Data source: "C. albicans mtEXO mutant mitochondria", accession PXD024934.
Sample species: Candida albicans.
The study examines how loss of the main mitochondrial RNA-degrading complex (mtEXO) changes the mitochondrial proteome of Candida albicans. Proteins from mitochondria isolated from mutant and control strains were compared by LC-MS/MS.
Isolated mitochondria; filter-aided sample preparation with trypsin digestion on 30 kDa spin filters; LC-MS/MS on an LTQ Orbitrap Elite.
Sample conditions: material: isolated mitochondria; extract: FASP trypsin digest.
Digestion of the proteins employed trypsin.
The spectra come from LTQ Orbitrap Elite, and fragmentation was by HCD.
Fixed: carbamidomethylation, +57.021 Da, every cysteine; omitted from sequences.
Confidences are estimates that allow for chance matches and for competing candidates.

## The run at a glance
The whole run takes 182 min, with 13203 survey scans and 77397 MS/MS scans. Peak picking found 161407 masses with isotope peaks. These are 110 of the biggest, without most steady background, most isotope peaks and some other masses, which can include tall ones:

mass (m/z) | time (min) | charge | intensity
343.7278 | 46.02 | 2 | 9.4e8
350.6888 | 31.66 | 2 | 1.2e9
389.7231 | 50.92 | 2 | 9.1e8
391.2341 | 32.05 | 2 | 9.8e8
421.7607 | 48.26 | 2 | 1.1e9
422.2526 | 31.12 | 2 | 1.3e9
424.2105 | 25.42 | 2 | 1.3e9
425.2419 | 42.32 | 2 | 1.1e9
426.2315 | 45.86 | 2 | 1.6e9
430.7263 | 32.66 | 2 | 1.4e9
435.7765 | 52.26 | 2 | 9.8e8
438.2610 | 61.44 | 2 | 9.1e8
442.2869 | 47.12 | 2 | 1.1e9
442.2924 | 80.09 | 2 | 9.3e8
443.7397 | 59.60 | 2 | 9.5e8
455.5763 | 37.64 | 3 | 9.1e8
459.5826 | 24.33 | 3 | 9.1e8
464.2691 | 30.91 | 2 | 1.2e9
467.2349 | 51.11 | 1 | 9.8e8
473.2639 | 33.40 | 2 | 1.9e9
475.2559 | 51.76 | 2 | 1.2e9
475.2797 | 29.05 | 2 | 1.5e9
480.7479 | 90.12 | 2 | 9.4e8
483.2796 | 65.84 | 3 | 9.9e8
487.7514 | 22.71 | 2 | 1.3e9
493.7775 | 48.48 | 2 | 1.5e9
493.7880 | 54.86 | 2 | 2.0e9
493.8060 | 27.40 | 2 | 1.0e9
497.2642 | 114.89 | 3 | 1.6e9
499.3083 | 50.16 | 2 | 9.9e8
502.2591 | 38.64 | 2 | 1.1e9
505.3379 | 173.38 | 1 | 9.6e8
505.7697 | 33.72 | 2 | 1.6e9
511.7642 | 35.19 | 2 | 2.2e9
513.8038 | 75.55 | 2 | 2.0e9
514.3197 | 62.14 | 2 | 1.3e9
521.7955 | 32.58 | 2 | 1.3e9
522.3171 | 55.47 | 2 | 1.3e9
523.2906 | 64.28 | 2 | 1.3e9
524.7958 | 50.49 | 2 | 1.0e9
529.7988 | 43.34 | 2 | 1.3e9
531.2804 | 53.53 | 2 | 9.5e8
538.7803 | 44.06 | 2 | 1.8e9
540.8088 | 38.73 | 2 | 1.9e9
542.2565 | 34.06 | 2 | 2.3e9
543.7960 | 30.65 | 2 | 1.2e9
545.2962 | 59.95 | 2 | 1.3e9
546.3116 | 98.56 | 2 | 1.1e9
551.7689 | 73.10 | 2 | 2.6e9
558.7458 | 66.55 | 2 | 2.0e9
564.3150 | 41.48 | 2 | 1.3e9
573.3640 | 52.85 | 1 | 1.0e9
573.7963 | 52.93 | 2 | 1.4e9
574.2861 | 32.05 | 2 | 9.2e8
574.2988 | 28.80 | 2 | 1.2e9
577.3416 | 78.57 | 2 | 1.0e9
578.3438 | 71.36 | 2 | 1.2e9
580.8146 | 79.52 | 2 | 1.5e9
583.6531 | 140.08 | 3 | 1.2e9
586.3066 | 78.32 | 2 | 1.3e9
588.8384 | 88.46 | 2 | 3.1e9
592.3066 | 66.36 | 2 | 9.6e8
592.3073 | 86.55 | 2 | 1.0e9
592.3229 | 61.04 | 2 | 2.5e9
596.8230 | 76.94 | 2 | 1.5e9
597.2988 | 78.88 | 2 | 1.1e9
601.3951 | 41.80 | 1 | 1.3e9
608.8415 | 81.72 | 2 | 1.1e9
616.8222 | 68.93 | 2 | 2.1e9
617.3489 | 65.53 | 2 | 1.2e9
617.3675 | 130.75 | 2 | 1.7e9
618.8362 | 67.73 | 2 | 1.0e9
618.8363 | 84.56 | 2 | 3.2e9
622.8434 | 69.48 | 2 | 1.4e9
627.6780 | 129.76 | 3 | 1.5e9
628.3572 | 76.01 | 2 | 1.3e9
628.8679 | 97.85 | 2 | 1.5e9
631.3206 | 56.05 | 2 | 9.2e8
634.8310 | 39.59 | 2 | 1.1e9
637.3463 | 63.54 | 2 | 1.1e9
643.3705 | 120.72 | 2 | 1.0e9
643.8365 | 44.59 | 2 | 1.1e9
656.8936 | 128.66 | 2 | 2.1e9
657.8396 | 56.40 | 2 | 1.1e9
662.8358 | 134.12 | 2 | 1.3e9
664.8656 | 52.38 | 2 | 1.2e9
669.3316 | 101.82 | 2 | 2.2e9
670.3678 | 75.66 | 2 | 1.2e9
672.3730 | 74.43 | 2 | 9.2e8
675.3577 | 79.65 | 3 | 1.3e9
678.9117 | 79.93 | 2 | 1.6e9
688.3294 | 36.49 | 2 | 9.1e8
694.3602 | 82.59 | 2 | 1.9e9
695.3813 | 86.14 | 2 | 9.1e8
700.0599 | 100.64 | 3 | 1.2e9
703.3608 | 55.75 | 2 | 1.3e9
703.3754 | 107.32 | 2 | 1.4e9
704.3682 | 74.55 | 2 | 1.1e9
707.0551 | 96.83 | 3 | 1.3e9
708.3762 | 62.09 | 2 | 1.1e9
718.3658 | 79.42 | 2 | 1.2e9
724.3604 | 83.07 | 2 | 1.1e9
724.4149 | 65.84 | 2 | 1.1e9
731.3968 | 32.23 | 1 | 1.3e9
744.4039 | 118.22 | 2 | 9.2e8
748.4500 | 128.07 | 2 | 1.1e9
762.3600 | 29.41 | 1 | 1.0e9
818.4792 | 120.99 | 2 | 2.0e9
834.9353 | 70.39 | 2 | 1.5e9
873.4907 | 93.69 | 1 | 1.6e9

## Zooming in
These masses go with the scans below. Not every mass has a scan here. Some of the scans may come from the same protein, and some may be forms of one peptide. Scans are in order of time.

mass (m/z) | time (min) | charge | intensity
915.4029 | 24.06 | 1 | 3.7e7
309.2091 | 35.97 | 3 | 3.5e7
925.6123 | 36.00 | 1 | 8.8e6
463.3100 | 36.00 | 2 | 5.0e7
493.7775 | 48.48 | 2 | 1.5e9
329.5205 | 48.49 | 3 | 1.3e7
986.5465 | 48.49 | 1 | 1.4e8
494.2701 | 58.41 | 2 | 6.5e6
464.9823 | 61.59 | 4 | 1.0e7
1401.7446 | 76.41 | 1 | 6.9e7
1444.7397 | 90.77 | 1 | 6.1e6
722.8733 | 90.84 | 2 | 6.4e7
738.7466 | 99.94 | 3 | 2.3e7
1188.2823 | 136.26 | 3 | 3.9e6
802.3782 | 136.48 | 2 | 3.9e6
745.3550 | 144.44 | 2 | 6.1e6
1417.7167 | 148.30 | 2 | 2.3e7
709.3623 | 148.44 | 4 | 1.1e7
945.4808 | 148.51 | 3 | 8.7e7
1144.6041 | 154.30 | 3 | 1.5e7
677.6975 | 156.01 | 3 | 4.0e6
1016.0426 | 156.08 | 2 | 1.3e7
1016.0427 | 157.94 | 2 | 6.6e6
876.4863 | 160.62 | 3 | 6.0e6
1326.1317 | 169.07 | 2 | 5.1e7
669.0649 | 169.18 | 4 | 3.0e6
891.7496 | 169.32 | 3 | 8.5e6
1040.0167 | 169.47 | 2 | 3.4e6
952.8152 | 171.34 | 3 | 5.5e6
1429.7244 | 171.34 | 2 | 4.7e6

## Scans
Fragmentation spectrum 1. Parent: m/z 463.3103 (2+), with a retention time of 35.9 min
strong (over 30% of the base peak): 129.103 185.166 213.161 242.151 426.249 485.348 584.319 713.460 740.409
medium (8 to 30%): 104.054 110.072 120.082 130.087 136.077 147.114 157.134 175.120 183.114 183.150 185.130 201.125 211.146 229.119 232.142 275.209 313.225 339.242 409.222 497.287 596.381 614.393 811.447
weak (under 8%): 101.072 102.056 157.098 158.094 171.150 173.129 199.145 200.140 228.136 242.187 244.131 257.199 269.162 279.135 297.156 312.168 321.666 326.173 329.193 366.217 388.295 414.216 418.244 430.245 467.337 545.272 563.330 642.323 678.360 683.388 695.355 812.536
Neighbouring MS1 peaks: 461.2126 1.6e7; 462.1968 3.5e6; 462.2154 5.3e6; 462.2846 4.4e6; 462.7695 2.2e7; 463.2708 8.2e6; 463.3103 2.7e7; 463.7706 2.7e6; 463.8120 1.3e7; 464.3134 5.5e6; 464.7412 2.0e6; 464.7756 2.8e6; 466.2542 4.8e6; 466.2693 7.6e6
Candidate: LVVEPLKK [very strong]
Peaks accounted for: 102.06 (E immonium) | 129.10 (y1-H2O) | 130.09 (y1-NH3) | 147.11 (y1) | 185.17 (a2) | 213.16 (b2) | 257.20 (y2-H2O) | 275.21 (y2) | 326.17 (internal-VEP) | 339.24 (internal-PLK) | 388.30 (y3) | 467.34 (y4-H2O) | 485.35 (y4) | 596.38 (y5-H2O) | 614.39 (y5) | 713.46 (y6) | 812.54 (y7)

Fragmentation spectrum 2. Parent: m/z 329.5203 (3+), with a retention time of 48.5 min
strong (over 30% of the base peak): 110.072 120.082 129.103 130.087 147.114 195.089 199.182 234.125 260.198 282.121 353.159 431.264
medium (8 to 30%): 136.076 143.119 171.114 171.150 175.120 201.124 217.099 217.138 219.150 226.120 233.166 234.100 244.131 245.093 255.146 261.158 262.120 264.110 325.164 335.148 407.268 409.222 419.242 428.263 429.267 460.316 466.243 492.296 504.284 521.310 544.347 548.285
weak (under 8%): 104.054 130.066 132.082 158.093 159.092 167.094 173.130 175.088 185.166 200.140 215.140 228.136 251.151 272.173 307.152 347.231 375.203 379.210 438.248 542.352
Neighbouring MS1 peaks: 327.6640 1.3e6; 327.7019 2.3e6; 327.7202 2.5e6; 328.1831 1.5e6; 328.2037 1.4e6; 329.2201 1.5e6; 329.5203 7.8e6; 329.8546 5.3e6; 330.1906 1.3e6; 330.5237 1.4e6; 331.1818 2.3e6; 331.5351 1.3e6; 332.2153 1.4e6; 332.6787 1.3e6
Candidate: HGSALNFIK [very strong]
Peaks accounted for: 110.07 (H immonium) | 120.08 (F immonium) | 129.10 (y1-H2O) | 130.09 (y1-NH3) | 147.11 (y1) | 167.09 (a2) | 195.09 (b2) | 200.14 (internal-LN-CO) | 228.14 (internal-LN) | 234.13 (internal-NF-CO) | 260.20 (y2) | 261.16 (y4++) | 262.12 (internal-NF) | 264.11 (b3-H2O) | 282.12 (b3) | 325.16 (a4) | 335.15 (b4-H2O) | 353.16 (b4) | 375.20 (internal-LNF) | 407.27 (y3) | 438.25 (a5) | 466.24 (b5) | 504.28 (y4-NH3) | 521.31 (y4)

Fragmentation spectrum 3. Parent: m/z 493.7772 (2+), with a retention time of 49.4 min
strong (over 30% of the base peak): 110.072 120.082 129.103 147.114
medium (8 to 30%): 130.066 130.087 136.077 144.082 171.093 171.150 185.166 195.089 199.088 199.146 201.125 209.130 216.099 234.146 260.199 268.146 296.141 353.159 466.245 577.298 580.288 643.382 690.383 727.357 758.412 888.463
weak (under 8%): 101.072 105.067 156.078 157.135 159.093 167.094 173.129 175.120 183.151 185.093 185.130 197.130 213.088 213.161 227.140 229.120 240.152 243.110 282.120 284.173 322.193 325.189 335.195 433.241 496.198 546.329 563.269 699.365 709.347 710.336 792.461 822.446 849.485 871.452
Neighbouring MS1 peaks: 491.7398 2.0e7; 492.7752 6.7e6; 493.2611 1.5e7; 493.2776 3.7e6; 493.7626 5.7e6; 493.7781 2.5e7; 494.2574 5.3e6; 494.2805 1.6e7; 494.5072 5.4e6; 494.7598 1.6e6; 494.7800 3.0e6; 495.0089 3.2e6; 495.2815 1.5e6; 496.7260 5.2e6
The same neutral mass as scan 2, at another charge. The peaks in common include scan 2's b2, b3, b4, b5, y1 and y2.
Candidate: HGSALNFIK [very strong]
Peaks accounted for: 110.07 (H immonium) | 120.08 (F immonium) | 129.10 (y1-H2O) | 130.09 (y1-NH3) | 147.11 (y1) | 157.14 (internal-AL-CO) | 167.09 (a2) | 185.13 (internal-AL) | 195.09 (b2) | 216.10 (internal-GSA) | 260.20 (y2) | 282.12 (b3) | 353.16 (b4) | 466.25 (b5) | 580.29 (b6) | 699.37 (a7) | 709.35 (b7-H2O) | 710.34 (b7-NH3) | 727.36 (b7) | 792.46 (y7) | 849.49 (y8)

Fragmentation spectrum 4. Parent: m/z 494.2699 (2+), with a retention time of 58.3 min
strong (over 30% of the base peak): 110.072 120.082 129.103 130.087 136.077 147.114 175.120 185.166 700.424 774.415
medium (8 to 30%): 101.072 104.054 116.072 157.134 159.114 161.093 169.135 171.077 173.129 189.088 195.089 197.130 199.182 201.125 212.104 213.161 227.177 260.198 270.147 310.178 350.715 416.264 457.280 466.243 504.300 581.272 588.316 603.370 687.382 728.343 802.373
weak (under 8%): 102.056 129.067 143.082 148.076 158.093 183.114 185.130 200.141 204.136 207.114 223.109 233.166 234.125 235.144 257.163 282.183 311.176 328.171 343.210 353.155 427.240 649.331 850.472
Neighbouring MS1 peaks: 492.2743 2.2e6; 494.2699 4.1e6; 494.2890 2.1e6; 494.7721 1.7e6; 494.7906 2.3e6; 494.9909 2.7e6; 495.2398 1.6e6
Relative to scan 3, this peptide measures about 0.99 Da heavier. Recurring here: scan 3's b2, b4, b5, y1 and y2. Moved by the same mass: scan 3's b6 to 581.27, b7 to 728.34, y8 to 850.47.
Candidate: HGSALN(+0.98)FIK [very strong]
Peaks accounted for: 110.07 (H immonium) | 120.08 (F immonium) | 129.10 (y1-H2O) | 130.09 (y1-NH3) | 147.11 (y1) | 195.09 (b2) | 260.20 (y2) | 353.16 (b4) | 466.24 (b5) | 581.27 (b6) | 728.34 (b7) | 850.47 (y8)

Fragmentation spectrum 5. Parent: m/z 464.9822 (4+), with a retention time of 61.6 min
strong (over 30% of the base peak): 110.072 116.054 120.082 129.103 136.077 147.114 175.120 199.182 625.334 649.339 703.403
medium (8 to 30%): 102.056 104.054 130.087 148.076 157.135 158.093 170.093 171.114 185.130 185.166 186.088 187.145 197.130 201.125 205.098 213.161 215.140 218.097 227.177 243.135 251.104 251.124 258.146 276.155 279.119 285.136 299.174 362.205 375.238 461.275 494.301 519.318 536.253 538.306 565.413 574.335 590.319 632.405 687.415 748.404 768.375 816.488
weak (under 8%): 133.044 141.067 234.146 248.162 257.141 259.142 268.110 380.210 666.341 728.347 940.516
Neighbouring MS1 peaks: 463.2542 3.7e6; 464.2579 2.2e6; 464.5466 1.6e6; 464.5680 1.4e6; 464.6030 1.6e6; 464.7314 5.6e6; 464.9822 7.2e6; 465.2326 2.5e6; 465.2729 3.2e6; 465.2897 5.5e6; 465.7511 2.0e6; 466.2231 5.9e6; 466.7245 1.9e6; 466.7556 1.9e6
Candidate: not identified
Seems to contain ions of: IIIEVNTK [z=2] - 147.11 (y1) | 227.18 (b2) | 248.16 (y2) | 362.21 (y3) | 461.28 (y4) | 590.32 (y5) | 703.40 (y6) | 816.49 (y7)

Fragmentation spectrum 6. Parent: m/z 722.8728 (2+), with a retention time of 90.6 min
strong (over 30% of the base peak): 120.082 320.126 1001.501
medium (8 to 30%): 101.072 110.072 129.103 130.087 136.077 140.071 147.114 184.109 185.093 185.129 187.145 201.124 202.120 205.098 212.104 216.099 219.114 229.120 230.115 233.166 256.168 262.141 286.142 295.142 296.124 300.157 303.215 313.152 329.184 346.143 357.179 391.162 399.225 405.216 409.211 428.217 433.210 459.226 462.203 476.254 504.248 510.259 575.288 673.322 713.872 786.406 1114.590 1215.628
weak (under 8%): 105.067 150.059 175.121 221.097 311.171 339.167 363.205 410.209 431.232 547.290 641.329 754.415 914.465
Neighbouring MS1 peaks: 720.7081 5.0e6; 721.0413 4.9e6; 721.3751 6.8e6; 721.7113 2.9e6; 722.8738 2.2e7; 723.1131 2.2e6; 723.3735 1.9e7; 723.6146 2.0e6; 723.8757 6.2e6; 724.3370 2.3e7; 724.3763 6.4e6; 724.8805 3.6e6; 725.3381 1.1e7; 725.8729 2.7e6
Candidate: QTTISQLYTFDK [very strong]
Peaks accounted for: 101.07 (a1) | 120.08 (F immonium) | 129.10 (y1-H2O) | 130.09 (y1-NH3) | 136.08 (Y immonium) | 147.11 (y1) | 202.12 (a2) | 212.10 (b2-H2O) | 230.12 (b2) | 262.14 (y2) | 311.17 (internal-ISQ-H2O) | 313.15 (b3-H2O) | 329.18 (internal-ISQ) | 405.22 (internal-QLY) | 409.21 (y3) | 510.26 (y4) | 641.33 (b6-H2O) | 673.32 (y5) | 713.87 (precursor-H2O++) | 754.42 (b7-H2O) | 786.41 (y6) | 914.47 (y7) | 1001.50 (y8) | 1114.59 (y9) | 1215.63 (y10)

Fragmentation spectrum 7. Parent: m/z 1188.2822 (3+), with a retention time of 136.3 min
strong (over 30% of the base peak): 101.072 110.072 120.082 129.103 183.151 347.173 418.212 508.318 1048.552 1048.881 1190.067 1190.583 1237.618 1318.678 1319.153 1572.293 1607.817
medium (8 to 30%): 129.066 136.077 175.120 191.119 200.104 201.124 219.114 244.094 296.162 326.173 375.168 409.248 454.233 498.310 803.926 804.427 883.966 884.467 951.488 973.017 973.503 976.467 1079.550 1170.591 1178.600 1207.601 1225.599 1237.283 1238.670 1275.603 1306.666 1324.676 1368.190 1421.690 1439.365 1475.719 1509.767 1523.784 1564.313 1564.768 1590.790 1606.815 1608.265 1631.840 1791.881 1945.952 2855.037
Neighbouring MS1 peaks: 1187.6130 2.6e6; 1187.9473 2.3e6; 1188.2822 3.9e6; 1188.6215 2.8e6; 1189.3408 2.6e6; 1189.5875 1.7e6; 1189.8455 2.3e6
Candidate: unidentified

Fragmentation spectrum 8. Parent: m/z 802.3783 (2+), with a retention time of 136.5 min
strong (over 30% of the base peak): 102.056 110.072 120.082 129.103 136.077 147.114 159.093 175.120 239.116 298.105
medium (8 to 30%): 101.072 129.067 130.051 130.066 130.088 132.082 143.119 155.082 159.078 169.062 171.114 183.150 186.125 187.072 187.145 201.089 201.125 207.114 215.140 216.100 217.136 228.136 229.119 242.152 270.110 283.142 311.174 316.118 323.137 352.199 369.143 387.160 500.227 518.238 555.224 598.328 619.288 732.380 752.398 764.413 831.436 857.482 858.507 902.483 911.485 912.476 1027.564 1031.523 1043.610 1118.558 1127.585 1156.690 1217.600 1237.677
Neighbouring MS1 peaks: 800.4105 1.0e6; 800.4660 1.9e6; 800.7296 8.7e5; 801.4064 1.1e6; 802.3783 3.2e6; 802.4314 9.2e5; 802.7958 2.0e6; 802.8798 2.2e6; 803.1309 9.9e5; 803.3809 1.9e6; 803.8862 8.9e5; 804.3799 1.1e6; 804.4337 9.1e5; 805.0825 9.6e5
Candidate: EGEAWEAVLTHTFN [very strong]
Peaks accounted for: 102.06 (a1) | 110.07 (H immonium) | 120.08 (F immonium) | 159.08 (a2) | 159.09 (W immonium) | 169.06 (b2-H2O) | 187.07 (b2) | 298.11 (b3-H2O) | 316.12 (b3) | 352.20 (internal-LTH) | 369.14 (b4-H2O) | 387.16 (b4) | 500.23 (y4-H2O) | 518.24 (y4) | 555.22 (b5-H2O) | 619.29 (y5) | 732.38 (y6) | 831.44 (y7) | 902.48 (y8) | 1031.52 (y9) | 1217.60 (y10)

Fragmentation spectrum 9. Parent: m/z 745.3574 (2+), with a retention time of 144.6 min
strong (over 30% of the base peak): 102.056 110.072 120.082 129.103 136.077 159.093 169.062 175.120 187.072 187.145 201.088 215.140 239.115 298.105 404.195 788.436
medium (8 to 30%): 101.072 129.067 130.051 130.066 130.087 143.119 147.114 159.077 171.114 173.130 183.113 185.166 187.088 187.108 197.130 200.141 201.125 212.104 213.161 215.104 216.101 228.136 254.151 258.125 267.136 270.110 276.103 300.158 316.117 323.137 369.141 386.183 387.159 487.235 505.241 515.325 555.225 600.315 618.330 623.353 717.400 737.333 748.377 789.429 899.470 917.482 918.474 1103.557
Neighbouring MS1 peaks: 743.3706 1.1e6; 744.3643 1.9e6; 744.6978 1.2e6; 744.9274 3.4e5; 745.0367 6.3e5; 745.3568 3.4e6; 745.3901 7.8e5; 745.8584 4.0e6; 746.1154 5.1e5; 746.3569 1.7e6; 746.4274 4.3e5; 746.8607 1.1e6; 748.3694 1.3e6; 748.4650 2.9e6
Compared with scan 8, the neutral mass is about 114.04 Da lighter. Recurring here: that scan's b2, b3 and b4. Moved by the same mass: that scan's y4 to 404.20 (y3 here), y5 to 505.24 (y4 here), y6 to 618.33 (y5 here), y7 to 717.40 (y6 here), y8 to 788.44 (y7 here).
Candidate: EGEAWEAVLTHTF [very strong]
Peaks accounted for: 102.06 (a1) | 110.07 (H immonium) | 120.08 (F immonium) | 143.12 (internal-AV-CO) | 159.08 (a2) | 159.09 (W immonium) | 169.06 (b2-H2O) | 171.11 (internal-AV) | 185.17 (internal-VL-CO) | 187.07 (b2) | 187.15 (internal-LT-CO) | 197.13 (internal-LT-H2O) | 201.09 (internal-EA) | 213.16 (internal-VL) | 215.14 (internal-LT) | 239.12 (internal-TH) | 258.13 (internal-AW) | 267.14 (y2) | 298.11 (b3-H2O) | 300.16 (internal-EAV) | 316.12 (b3) | 369.14 (b4-H2O) | 386.18 (y3-H2O) | 387.16 (b4) | 404.20 (y3) | 487.24 (y4-H2O) | 505.24 (y4) | 555.23 (b5-H2O) | 600.32 (y5-H2O) | 618.33 (y5) | 717.40 (y6) | 788.44 (y7) | 899.47 (y8-H2O) | 917.48 (y8) | 1103.56 (y9)

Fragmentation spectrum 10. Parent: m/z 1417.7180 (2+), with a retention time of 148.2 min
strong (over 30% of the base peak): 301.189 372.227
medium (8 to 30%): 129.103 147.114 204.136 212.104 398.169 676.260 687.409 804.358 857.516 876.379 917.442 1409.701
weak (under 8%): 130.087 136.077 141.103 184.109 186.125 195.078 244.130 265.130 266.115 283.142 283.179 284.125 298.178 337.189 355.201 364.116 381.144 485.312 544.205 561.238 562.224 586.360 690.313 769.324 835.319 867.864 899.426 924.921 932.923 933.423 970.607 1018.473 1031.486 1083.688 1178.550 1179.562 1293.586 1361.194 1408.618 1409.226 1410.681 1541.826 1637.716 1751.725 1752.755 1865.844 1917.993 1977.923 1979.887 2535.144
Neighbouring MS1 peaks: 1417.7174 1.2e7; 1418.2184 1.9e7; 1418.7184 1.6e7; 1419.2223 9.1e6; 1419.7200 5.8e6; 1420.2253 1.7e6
Candidate: NPADYDKINFDDEVDLIGLTTLAPGK [very strong]
Peaks accounted for: 129.10 (y1-H2O) | 130.09 (y1-NH3) | 136.08 (Y immonium) | 147.11 (y1) | 184.11 (a2) | 186.13 (y2-H2O) | 195.08 (b2-NH3) | 204.14 (y2) | 212.10 (b2) | 244.13 (internal-DK) | 265.13 (b3-H2O) | 266.12 (b3-NH3) | 283.14 (b3) | 283.18 (y3-H2O) | 284.13 (internal-PAD) | 301.19 (y3) | 355.20 (y4-NH3) | 372.23 (y4) | 381.14 (b4-NH3) | 398.17 (b4) | 485.31 (y5) | 544.21 (b5-NH3) | 561.24 (b5) | 586.36 (y6) | 676.26 (b6) | 687.41 (y7) | 690.31 (internal-PADYDK) | 769.32 (b13++) | 804.36 (b7) | 857.52 (y9) | 867.86 (b15-NH3++) | 876.38 (b15++) | 899.43 (b8-H2O) | 917.44 (b8) | 932.92 (b16++) | 933.42 (b16++ isotope) | 970.61 (y10) | 1031.49 (b9) | 1083.69 (y11) | 1178.55 (b10) | 1179.56 (b10 isotope) | 1293.59 (b11) | 1408.62 (b12) | 1917.99 (y18) | 1977.92 (b17)

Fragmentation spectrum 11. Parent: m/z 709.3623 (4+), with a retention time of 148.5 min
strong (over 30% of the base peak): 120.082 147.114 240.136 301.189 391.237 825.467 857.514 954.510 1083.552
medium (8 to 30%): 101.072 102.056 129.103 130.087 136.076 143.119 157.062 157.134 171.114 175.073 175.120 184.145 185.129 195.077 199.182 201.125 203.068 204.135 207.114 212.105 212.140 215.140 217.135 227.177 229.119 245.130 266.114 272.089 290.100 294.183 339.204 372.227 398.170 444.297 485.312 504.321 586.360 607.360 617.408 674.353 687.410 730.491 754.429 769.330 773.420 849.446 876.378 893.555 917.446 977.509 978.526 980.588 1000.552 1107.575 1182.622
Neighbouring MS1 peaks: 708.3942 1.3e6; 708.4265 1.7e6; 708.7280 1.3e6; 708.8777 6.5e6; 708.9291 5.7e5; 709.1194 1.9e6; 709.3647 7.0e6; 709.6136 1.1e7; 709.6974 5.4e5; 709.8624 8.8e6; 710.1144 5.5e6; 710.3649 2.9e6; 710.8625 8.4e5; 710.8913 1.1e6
The same neutral mass as scan 10, in a different charge state and at about the same time. The peaks in common include that scan's y1, y2, y3, y4, y5, y6, y7 and y9.
Candidate: NPADYDKINFDDEVDLIGLTTLAPGK [very strong]
Peaks accounted for: 102.06 (E immonium) | 120.08 (F immonium) | 129.10 (y1-H2O) | 130.09 (y1-NH3) | 136.08 (Y immonium) | 147.11 (y1) | 195.08 (b2-NH3) | 204.14 (y2) | 212.11 (b2) | 266.11 (b3-NH3) | 301.19 (y3) | 339.20 (internal-LAPG) | 372.23 (y4) | 398.17 (b4) | 485.31 (y5) | 586.36 (y6) | 687.41 (y7) | 769.33 (b13++) | 857.51 (y9) | 876.38 (b15++) | 917.45 (b8)

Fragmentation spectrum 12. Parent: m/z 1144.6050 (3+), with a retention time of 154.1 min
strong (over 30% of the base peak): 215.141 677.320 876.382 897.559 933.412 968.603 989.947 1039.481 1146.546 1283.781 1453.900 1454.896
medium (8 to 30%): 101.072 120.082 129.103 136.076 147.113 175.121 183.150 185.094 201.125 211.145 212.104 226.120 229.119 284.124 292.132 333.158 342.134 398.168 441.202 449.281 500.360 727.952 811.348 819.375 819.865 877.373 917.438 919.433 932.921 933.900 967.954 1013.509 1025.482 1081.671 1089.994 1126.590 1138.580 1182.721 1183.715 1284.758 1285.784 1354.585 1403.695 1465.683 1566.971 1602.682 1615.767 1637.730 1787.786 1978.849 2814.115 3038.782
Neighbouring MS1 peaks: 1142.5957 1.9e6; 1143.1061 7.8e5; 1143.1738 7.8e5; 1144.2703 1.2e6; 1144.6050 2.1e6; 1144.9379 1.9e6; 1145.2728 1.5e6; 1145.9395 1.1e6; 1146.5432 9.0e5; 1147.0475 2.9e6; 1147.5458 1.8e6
Candidate: NPADYDKINFDDEVDLIGLTTLAPGKDVILR picked at isotope +1 [strong]
Peaks accounted for: 120.08 (F immonium) | 136.08 (Y immonium) | 175.12 (y1) | 212.10 (b2) | 226.12 (internal-APG) | 284.12 (internal-PAD) | 398.17 (b4) | 449.28 (y8++) | 500.36 (y4) | 876.38 (b15++) | 897.56 (y8) | 917.44 (b8) | 932.92 (b16++) | 968.60 (y9) | 1081.67 (y10) | 1138.58 (precursor-NH3+++) | 1182.72 (y11) | 1183.72 (y11 isotope) | 1283.78 (y12) | 1453.90 (y14) | 1454.90 (y14 isotope) | 1566.97 (y15)

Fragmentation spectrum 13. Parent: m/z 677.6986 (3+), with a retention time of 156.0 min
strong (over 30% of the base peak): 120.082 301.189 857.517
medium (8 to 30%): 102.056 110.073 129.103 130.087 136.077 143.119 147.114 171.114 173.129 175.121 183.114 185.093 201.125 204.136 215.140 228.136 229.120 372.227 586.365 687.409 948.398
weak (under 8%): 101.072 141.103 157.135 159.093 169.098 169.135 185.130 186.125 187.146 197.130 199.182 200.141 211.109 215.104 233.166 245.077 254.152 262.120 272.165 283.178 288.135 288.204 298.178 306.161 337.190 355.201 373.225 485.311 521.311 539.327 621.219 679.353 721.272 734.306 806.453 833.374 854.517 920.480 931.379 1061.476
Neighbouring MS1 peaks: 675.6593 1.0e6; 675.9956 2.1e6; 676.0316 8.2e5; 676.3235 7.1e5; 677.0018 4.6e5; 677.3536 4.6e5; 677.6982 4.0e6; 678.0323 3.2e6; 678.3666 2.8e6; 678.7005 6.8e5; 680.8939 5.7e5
Relative to scan 11, the neutral mass is about 803.35 Da lighter. Recurring here: that scan's y1, y2, y3, y4, y5, y6, y7 and y9.
Candidate: INFDDEVDLIGLTTLAPGK [very strong]
Peaks accounted for: 102.06 (E immonium) | 120.08 (F immonium) | 129.10 (y1-H2O) | 130.09 (y1-NH3) | 141.10 (internal-AP-CO) | 143.12 (internal-IG-CO) | 147.11 (y1) | 157.14 (internal-LA-CO) | 169.10 (internal-AP) | 171.11 (internal-IG) | 185.13 (internal-LA) | 186.13 (y2-H2O) | 187.15 (internal-LT-CO) | 197.13 (internal-LT-H2O) | 200.14 (a2) | 201.13 (internal-EV-CO) | 204.14 (y2) | 211.11 (b2-NH3) | 215.10 (internal-VD) | 215.14 (internal-LT) | 228.14 (b2) | 229.12 (internal-EV) | 245.08 (internal-DE) | 262.12 (internal-NF) | 283.18 (y3-H2O) | 301.19 (y3) | 355.20 (y4-NH3) | 372.23 (y4) | 485.31 (y5) | 586.37 (y6) | 687.41 (y7) | 734.31 (b6) | 833.37 (b7) | 857.52 (y9) | 931.38 (b8-NH3) | 948.40 (b8)

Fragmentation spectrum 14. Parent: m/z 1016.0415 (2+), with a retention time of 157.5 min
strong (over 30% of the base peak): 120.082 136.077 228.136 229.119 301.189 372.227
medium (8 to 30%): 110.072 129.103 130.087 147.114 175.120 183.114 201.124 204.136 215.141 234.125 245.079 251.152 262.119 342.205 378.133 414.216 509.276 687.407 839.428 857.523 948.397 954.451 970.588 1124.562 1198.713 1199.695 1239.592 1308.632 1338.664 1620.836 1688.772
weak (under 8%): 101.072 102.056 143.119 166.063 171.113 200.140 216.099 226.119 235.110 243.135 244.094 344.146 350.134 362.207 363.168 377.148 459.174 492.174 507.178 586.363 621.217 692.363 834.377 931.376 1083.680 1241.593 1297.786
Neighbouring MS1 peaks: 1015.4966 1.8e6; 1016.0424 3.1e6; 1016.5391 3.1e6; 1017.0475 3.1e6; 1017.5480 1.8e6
Same neutral mass as scan 13, at another charge. Recurring here: scan 13's b8, y1, y2, y3, y4, y6, y7 and y9.
Candidate: INFDDEVDLIGLTTLAPGK [very strong]
Peaks accounted for: 102.06 (E immonium) | 120.08 (F immonium) | 129.10 (y1-H2O) | 130.09 (y1-NH3) | 143.12 (internal-IG-CO) | 147.11 (y1) | 171.11 (internal-IG) | 200.14 (a2) | 201.12 (internal-EV-CO) | 204.14 (y2) | 215.14 (internal-LT) | 226.12 (internal-APG) | 228.14 (b2) | 229.12 (internal-EV) | 234.13 (internal-NF-CO) | 245.08 (internal-DE) | 262.12 (internal-NF) | 301.19 (y3) | 342.21 (internal-DLI) | 344.15 (internal-DEV) | 372.23 (y4) | 377.15 (internal-NFD) | 378.13 (internal-FDD) | 459.17 (internal-DDEV) | 492.17 (internal-NFDD) | 507.18 (internal-FDDE) | 586.36 (y6) | 687.41 (y7) | 857.52 (y9) | 931.38 (b8-NH3) | 948.40 (b8) | 970.59 (y10) | 1083.68 (y11) | 1198.71 (y12) | 1297.79 (y13)

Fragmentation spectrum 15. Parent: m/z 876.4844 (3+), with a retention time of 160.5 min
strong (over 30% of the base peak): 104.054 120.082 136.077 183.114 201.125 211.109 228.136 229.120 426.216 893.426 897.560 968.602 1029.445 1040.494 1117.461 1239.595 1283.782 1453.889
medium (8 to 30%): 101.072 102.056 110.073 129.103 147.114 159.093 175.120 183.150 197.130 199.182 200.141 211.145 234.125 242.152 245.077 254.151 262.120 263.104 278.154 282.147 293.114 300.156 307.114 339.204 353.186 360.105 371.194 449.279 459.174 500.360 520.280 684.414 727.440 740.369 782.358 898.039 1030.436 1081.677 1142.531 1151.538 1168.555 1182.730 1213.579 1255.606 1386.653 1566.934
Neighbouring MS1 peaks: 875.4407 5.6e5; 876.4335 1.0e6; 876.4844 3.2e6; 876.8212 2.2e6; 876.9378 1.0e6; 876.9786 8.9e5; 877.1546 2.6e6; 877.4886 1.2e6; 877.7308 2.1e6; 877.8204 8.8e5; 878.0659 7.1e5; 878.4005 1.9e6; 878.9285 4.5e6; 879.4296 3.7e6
Against scan 13, the neutral mass is about 596.36 Da heavier. Shared peaks include scan 13's b2. Shifted by that mass: that scan's y3 to 897.56 (y8 here), y4 to 968.60 (y9 here), y5 to 1081.68 (y10 here), y6 to 1182.73 (y11 here), y7 to 1283.78 (y12 here).
Candidate: INFDDEVDLIGLTTLAPGKDVILR [strong]
Peaks accounted for: 102.06 (E immonium) | 120.08 (F immonium) | 175.12 (y1) | 200.14 (a2) | 211.11 (b2-NH3) | 228.14 (b2) | 339.20 (internal-LAPG) | 360.11 (internal-DDE) | 449.28 (y8++) | 459.17 (internal-DDEV) | 500.36 (y4) | 727.44 (y14++) | 897.56 (y8) | 898.04 (y17++) | 968.60 (y9) | 1081.68 (y10) | 1182.73 (y11) | 1213.58 (b11-H2O) | 1283.78 (y12) | 1453.89 (y14) | 1566.93 (y15)

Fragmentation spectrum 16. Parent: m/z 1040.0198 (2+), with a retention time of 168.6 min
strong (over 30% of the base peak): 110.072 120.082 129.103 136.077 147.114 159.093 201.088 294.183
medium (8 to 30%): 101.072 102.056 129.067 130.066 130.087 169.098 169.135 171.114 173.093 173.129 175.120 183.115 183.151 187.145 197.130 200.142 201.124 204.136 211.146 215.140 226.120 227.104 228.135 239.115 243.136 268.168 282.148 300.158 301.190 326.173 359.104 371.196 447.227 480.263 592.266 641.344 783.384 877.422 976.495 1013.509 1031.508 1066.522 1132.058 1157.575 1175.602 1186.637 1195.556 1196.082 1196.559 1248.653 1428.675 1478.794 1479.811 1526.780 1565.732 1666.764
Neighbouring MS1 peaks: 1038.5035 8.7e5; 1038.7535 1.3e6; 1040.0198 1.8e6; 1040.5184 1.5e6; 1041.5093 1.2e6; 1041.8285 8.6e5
Candidate: EAVLTHTFNSEQLEWFK [very strong]
Peaks accounted for: 101.07 (Q immonium) | 102.06 (a1) | 110.07 (H immonium) | 120.08 (F immonium) | 129.10 (y1-H2O) | 130.09 (y1-NH3) | 147.11 (y1) | 159.09 (W immonium) | 171.11 (internal-AV) | 173.09 (a2) | 187.15 (internal-LT-CO) | 197.13 (internal-LT-H2O) | 201.09 (b2) | 215.14 (internal-LT) | 239.12 (internal-TH) | 243.14 (internal-LE) | 282.15 (b3-H2O) | 294.18 (y2) | 300.16 (b3) | 371.20 (internal-EQL) | 480.26 (y3) | 783.38 (y12++) | 1013.51 (b9) | 1031.51 (precursor-NH3++) | 1066.52 (y8) | 1428.68 (y11) | 1565.73 (y12) | 1666.76 (y13)

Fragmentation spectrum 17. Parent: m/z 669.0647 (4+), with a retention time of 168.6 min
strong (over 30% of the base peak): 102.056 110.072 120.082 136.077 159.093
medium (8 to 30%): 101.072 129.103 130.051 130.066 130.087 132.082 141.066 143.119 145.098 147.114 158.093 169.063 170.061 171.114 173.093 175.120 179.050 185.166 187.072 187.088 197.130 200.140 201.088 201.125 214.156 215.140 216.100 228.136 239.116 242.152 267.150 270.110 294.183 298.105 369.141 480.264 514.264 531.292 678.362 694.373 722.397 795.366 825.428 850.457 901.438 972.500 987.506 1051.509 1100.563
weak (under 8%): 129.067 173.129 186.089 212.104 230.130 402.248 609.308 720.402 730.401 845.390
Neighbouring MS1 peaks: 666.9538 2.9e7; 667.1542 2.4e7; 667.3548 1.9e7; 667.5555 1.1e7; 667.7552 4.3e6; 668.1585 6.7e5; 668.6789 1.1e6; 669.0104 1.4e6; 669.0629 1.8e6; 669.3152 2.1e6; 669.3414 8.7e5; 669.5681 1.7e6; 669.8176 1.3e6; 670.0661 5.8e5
Candidate: EGEAWEAVLTHTFNSEQLEWFK with a sodium ion in place of a proton (+21.982 Da); the site is not settled [weak]
Peaks accounted for: 101.07 (Q immonium) | 102.06 (a1) | 110.07 (H immonium) | 120.08 (F immonium) | 129.10 (y1-H2O) | 130.09 (y1-NH3) | 143.12 (internal-AV-CO) | 147.11 (y1) | 159.09 (W immonium) | 169.06 (b2-H2O) | 171.11 (internal-AV) | 173.09 (internal-EA-CO) | 187.07 (b2) | 197.13 (internal-LT-H2O) | 201.09 (internal-EA) | 214.16 (internal-QL-CO) | 215.14 (internal-LT) | 239.12 (internal-TH) | 242.15 (internal-QL) | 294.18 (y2) | 298.11 (b3-H2O) | 369.14 (b4-H2O) | 480.26 (y3) | 609.31 (y4) | 722.40 (y5) | 850.46 (y6) | 901.44 (y14++)

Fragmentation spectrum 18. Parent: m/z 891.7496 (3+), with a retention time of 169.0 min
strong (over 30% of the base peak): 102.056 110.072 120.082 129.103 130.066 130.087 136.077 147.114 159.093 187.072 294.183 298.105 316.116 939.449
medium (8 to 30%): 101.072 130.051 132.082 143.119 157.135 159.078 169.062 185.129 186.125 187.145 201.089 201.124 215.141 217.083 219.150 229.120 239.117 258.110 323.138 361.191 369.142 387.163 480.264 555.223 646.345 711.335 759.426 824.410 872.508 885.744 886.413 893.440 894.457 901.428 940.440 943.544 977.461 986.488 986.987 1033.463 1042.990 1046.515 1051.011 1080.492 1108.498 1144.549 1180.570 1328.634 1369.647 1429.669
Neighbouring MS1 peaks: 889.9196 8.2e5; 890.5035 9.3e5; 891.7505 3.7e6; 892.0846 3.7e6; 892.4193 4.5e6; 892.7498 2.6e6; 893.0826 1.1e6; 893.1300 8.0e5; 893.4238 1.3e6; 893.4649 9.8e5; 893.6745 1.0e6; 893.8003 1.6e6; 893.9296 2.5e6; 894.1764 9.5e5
Candidate: unassigned

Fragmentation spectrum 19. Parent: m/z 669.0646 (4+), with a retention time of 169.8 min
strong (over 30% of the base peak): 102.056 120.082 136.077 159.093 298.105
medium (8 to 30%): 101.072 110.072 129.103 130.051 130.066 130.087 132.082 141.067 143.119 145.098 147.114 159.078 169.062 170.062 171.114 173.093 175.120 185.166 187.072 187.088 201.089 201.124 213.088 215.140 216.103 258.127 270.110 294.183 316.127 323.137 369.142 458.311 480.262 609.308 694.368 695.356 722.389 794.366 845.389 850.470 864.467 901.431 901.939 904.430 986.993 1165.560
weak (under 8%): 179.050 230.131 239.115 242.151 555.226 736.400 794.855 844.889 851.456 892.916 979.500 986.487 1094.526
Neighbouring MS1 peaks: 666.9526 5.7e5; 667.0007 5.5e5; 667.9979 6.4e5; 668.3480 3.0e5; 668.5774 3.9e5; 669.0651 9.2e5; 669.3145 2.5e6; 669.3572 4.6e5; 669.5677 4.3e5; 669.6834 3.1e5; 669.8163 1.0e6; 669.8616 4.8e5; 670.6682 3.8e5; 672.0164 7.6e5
Candidate: EGEAWEAVLTHTFNSEQLEWFK + a sodium ion in place of a proton (+21.982 Da) (site open) [weak]
Peaks accounted for: 101.07 (Q immonium) | 102.06 (a1) | 110.07 (H immonium) | 120.08 (F immonium) | 129.10 (y1-H2O) | 130.09 (y1-NH3) | 143.12 (internal-AV-CO) | 147.11 (y1) | 159.08 (a2) | 159.09 (W immonium) | 169.06 (b2-H2O) | 171.11 (internal-AV) | 173.09 (internal-EA-CO) | 187.07 (b2) | 201.09 (internal-EA) | 215.14 (internal-LT) | 230.13 (internal-AW-CO) | 239.12 (internal-TH) | 242.15 (internal-QL) | 258.13 (internal-AW) | 294.18 (y2) | 298.11 (b3-H2O) | 369.14 (b4-H2O) | 480.26 (y3) | 555.23 (b5-H2O) | 609.31 (y4) | 722.39 (y5) | 794.37 (y12++) | 844.89 (y13++) | 845.39 (y13++ isotope) | 892.92 (y14-NH3++) | 901.43 (y14++) | 901.94 (y14++ isotope) | 986.49 (y16++) | 986.99 (y16++ isotope)

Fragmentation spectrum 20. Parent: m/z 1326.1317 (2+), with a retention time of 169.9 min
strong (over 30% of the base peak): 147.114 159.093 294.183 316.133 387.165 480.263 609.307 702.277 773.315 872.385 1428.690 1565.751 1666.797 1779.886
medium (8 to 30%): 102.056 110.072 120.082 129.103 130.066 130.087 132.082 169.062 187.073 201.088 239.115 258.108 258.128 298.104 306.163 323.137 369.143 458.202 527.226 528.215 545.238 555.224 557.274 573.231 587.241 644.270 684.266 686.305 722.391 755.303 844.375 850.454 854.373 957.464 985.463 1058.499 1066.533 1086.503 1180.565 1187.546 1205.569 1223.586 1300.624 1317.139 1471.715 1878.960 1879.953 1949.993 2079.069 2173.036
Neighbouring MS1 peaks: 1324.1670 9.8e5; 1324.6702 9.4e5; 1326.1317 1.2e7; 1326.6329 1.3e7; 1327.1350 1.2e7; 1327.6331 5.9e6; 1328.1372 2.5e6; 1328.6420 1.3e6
Compared with scan 16, this peptide measures about 572.22 Da heavier. Recurring here: that scan's y1, y2, y3, y8, y11, y12 and y13. Moved by the same mass: scan 16's b2 to 773.32 (b7 here), b3 to 872.39 (b8 here).
Candidate: EGEAWEAVLTHTFNSEQLEWFK [very strong]
Peaks accounted for: 102.06 (a1) | 110.07 (H immonium) | 120.08 (F immonium) | 129.10 (y1-H2O) | 130.09 (y1-NH3) | 147.11 (y1) | 159.09 (W immonium) | 169.06 (b2-H2O) | 187.07 (b2) | 201.09 (internal-EA) | 239.12 (internal-TH) | 258.11 (internal-EQ) | 258.13 (internal-AW) | 294.18 (y2) | 298.10 (b3-H2O) | 316.13 (internal-WE) | 369.14 (b4-H2O) | 480.26 (y3) | 545.24 (a5) | 555.22 (b5-H2O) | 557.27 (internal-QLEW) | 573.23 (b5) | 609.31 (y4) | 684.27 (b6-H2O) | 702.28 (b6) | 722.39 (y5) | 755.30 (b7-H2O) | 773.32 (b7) | 850.45 (y6) | 854.37 (b8-H2O) | 872.39 (b8) | 985.46 (b9) | 1066.53 (y8) | 1180.57 (y9) | 1205.57 (b11-H2O) | 1223.59 (b11) | 1317.14 (precursor-H2O++) | 1428.69 (y11) | 1565.75 (y12) | 1666.80 (y13) | 1779.89 (y14) | 1878.96 (y15) | 1879.95 (y15 isotope) | 1949.99 (y16)

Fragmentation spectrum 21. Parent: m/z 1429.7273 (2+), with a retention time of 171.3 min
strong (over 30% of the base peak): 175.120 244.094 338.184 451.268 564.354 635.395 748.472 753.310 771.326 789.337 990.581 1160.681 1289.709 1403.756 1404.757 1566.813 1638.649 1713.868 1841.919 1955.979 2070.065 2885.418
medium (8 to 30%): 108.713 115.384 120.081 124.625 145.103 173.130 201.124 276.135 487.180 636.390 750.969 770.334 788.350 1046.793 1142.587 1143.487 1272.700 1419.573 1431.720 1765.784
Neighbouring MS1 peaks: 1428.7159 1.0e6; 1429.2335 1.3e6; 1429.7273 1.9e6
Candidate: SLTNENEINQFYNEGINQLALLYR picked at isotope +2 [strong]
Peaks accounted for: 120.08 (F immonium) | 173.13 (a2) | 175.12 (y1) | 201.12 (b2) | 244.09 (internal-NE) | 276.14 (internal-QF) | 338.18 (y2) | 451.27 (y3) | 487.18 (internal-NENE) | 564.35 (y4) | 635.40 (y5) | 748.47 (y6) | 770.33 (b7-H2O) | 771.33 (b7-NH3) | 788.35 (b7) | 990.58 (y8) | 1160.68 (y10) | 1272.70 (y11-NH3) | 1289.71 (y11) | 1403.76 (y12) | 1404.76 (y12 isotope) | 1566.81 (y13) | 1713.87 (y14) | 1841.92 (y15) | 1955.98 (y16)

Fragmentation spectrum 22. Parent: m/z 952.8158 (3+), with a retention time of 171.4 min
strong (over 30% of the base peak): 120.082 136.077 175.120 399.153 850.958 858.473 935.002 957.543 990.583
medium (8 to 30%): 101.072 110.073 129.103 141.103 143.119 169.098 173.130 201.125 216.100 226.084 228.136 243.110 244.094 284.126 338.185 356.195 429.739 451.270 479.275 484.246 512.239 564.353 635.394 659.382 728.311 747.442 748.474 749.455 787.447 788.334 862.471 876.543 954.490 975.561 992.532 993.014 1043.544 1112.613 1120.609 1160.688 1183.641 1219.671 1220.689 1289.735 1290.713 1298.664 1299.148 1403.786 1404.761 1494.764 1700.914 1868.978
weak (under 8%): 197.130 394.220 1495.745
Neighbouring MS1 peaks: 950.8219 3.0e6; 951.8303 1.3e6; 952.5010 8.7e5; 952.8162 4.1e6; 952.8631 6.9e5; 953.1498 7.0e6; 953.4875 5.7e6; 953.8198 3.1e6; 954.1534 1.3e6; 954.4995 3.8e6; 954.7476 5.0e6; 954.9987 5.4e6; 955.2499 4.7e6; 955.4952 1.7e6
Candidate: SLTNENEINQFYNEGINQLALLYR [very strong]
Peaks accounted for: 101.07 (Q immonium) | 120.08 (F immonium) | 136.08 (Y immonium) | 173.13 (a2) | 175.12 (y1) | 201.13 (b2) | 338.19 (y2) | 356.20 (internal-INQ) | 451.27 (y3) | 564.35 (y4) | 635.39 (y5) | 748.47 (y6) | 876.54 (y7) | 990.58 (y8) | 1160.69 (y10) | 1289.74 (y11) | 1403.79 (y12)

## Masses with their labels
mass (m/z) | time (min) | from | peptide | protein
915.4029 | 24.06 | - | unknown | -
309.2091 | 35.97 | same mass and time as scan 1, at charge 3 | LVVEPLKK | Complex 1 LYR protein domain-containing protein (A0A1D8PMF5)
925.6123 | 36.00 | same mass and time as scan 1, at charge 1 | LVVEPLKK | Complex 1 LYR protein domain-containing protein (A0A1D8PMF5)
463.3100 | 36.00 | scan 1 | LVVEPLKK | Complex 1 LYR protein domain-containing protein (A0A1D8PMF5)
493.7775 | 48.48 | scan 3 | HGSALNFIK | ACO1
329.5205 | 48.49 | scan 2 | HGSALNFIK | ACO1
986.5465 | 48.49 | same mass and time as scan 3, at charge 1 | HGSALNFIK | ACO1
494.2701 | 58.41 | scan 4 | HGSALN(+0.98)FIK | ACO1
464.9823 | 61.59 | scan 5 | unknown | -
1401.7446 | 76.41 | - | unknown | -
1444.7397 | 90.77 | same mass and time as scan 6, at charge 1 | QTTISQLYTFDK | Complex 1 LYR protein domain-containing protein (A0A1D8PMF5)
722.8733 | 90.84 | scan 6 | QTTISQLYTFDK | Complex 1 LYR protein domain-containing protein (A0A1D8PMF5)
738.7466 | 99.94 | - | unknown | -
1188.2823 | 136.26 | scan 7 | unknown | -
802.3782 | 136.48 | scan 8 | EGEAWEAVLTHTFN | ACO1
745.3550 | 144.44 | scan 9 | EGEAWEAVLTHTF | ACO1
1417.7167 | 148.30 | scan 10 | NPADYDKINFDDEVDLIGLTTLAPGK | ACO1
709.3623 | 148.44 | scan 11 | NPADYDKINFDDEVDLIGLTTLAPGK | ACO1
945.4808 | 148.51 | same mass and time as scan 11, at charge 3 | NPADYDKINFDDEVDLIGLTTLAPGK | ACO1
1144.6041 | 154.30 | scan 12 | NPADYDKINFDDEVDLIGLTTLAPGKDVILR picked at isotope +1 | ACO1
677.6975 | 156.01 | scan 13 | INFDDEVDLIGLTTLAPGK | ACO1
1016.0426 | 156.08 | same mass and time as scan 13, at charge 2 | INFDDEVDLIGLTTLAPGK | ACO1
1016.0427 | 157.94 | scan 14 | INFDDEVDLIGLTTLAPGK | ACO1
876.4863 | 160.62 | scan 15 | INFDDEVDLIGLTTLAPGKDVILR | ACO1
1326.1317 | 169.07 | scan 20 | EGEAWEAVLTHTFNSEQLEWFK | ACO1
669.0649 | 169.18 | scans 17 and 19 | EGEAWEAVLTHTFNSEQLEWFK and a sodium ion in place of a proton (+21.982 Da), position not fixed by the fragments (only a guess) | ACO1, if the peptide is right
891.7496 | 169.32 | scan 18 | unknown | -
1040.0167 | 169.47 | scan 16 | EAVLTHTFNSEQLEWFK | ACO1
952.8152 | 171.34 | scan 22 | SLTNENEINQFYNEGINQLALLYR | Complex 1 LYR protein domain-containing protein (A0A1D8PMF5)
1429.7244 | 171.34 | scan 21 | SLTNENEINQFYNEGINQLALLYR picked at isotope +2 | Complex 1 LYR protein domain-containing protein (A0A1D8PMF5)

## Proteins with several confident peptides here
- Scans 1, 6, 21 and 22: 3 peptides of Complex 1 LYR protein domain-containing protein (CAALFM_C405820WA, A0A1D8PMF5). These scans cover residues 43-86 of its 88 residues.
- Scans 2, 3, 4, 8, 9, 10, 11, 12, 13, 14, 15, 16 and 20: 9 peptides of Aconitate hydratase, mitochondrial (ACO1, P82611). These scans cover residues 709-739 and 744-774 of its 777 residues. Scans 17 and 19 may belong here too.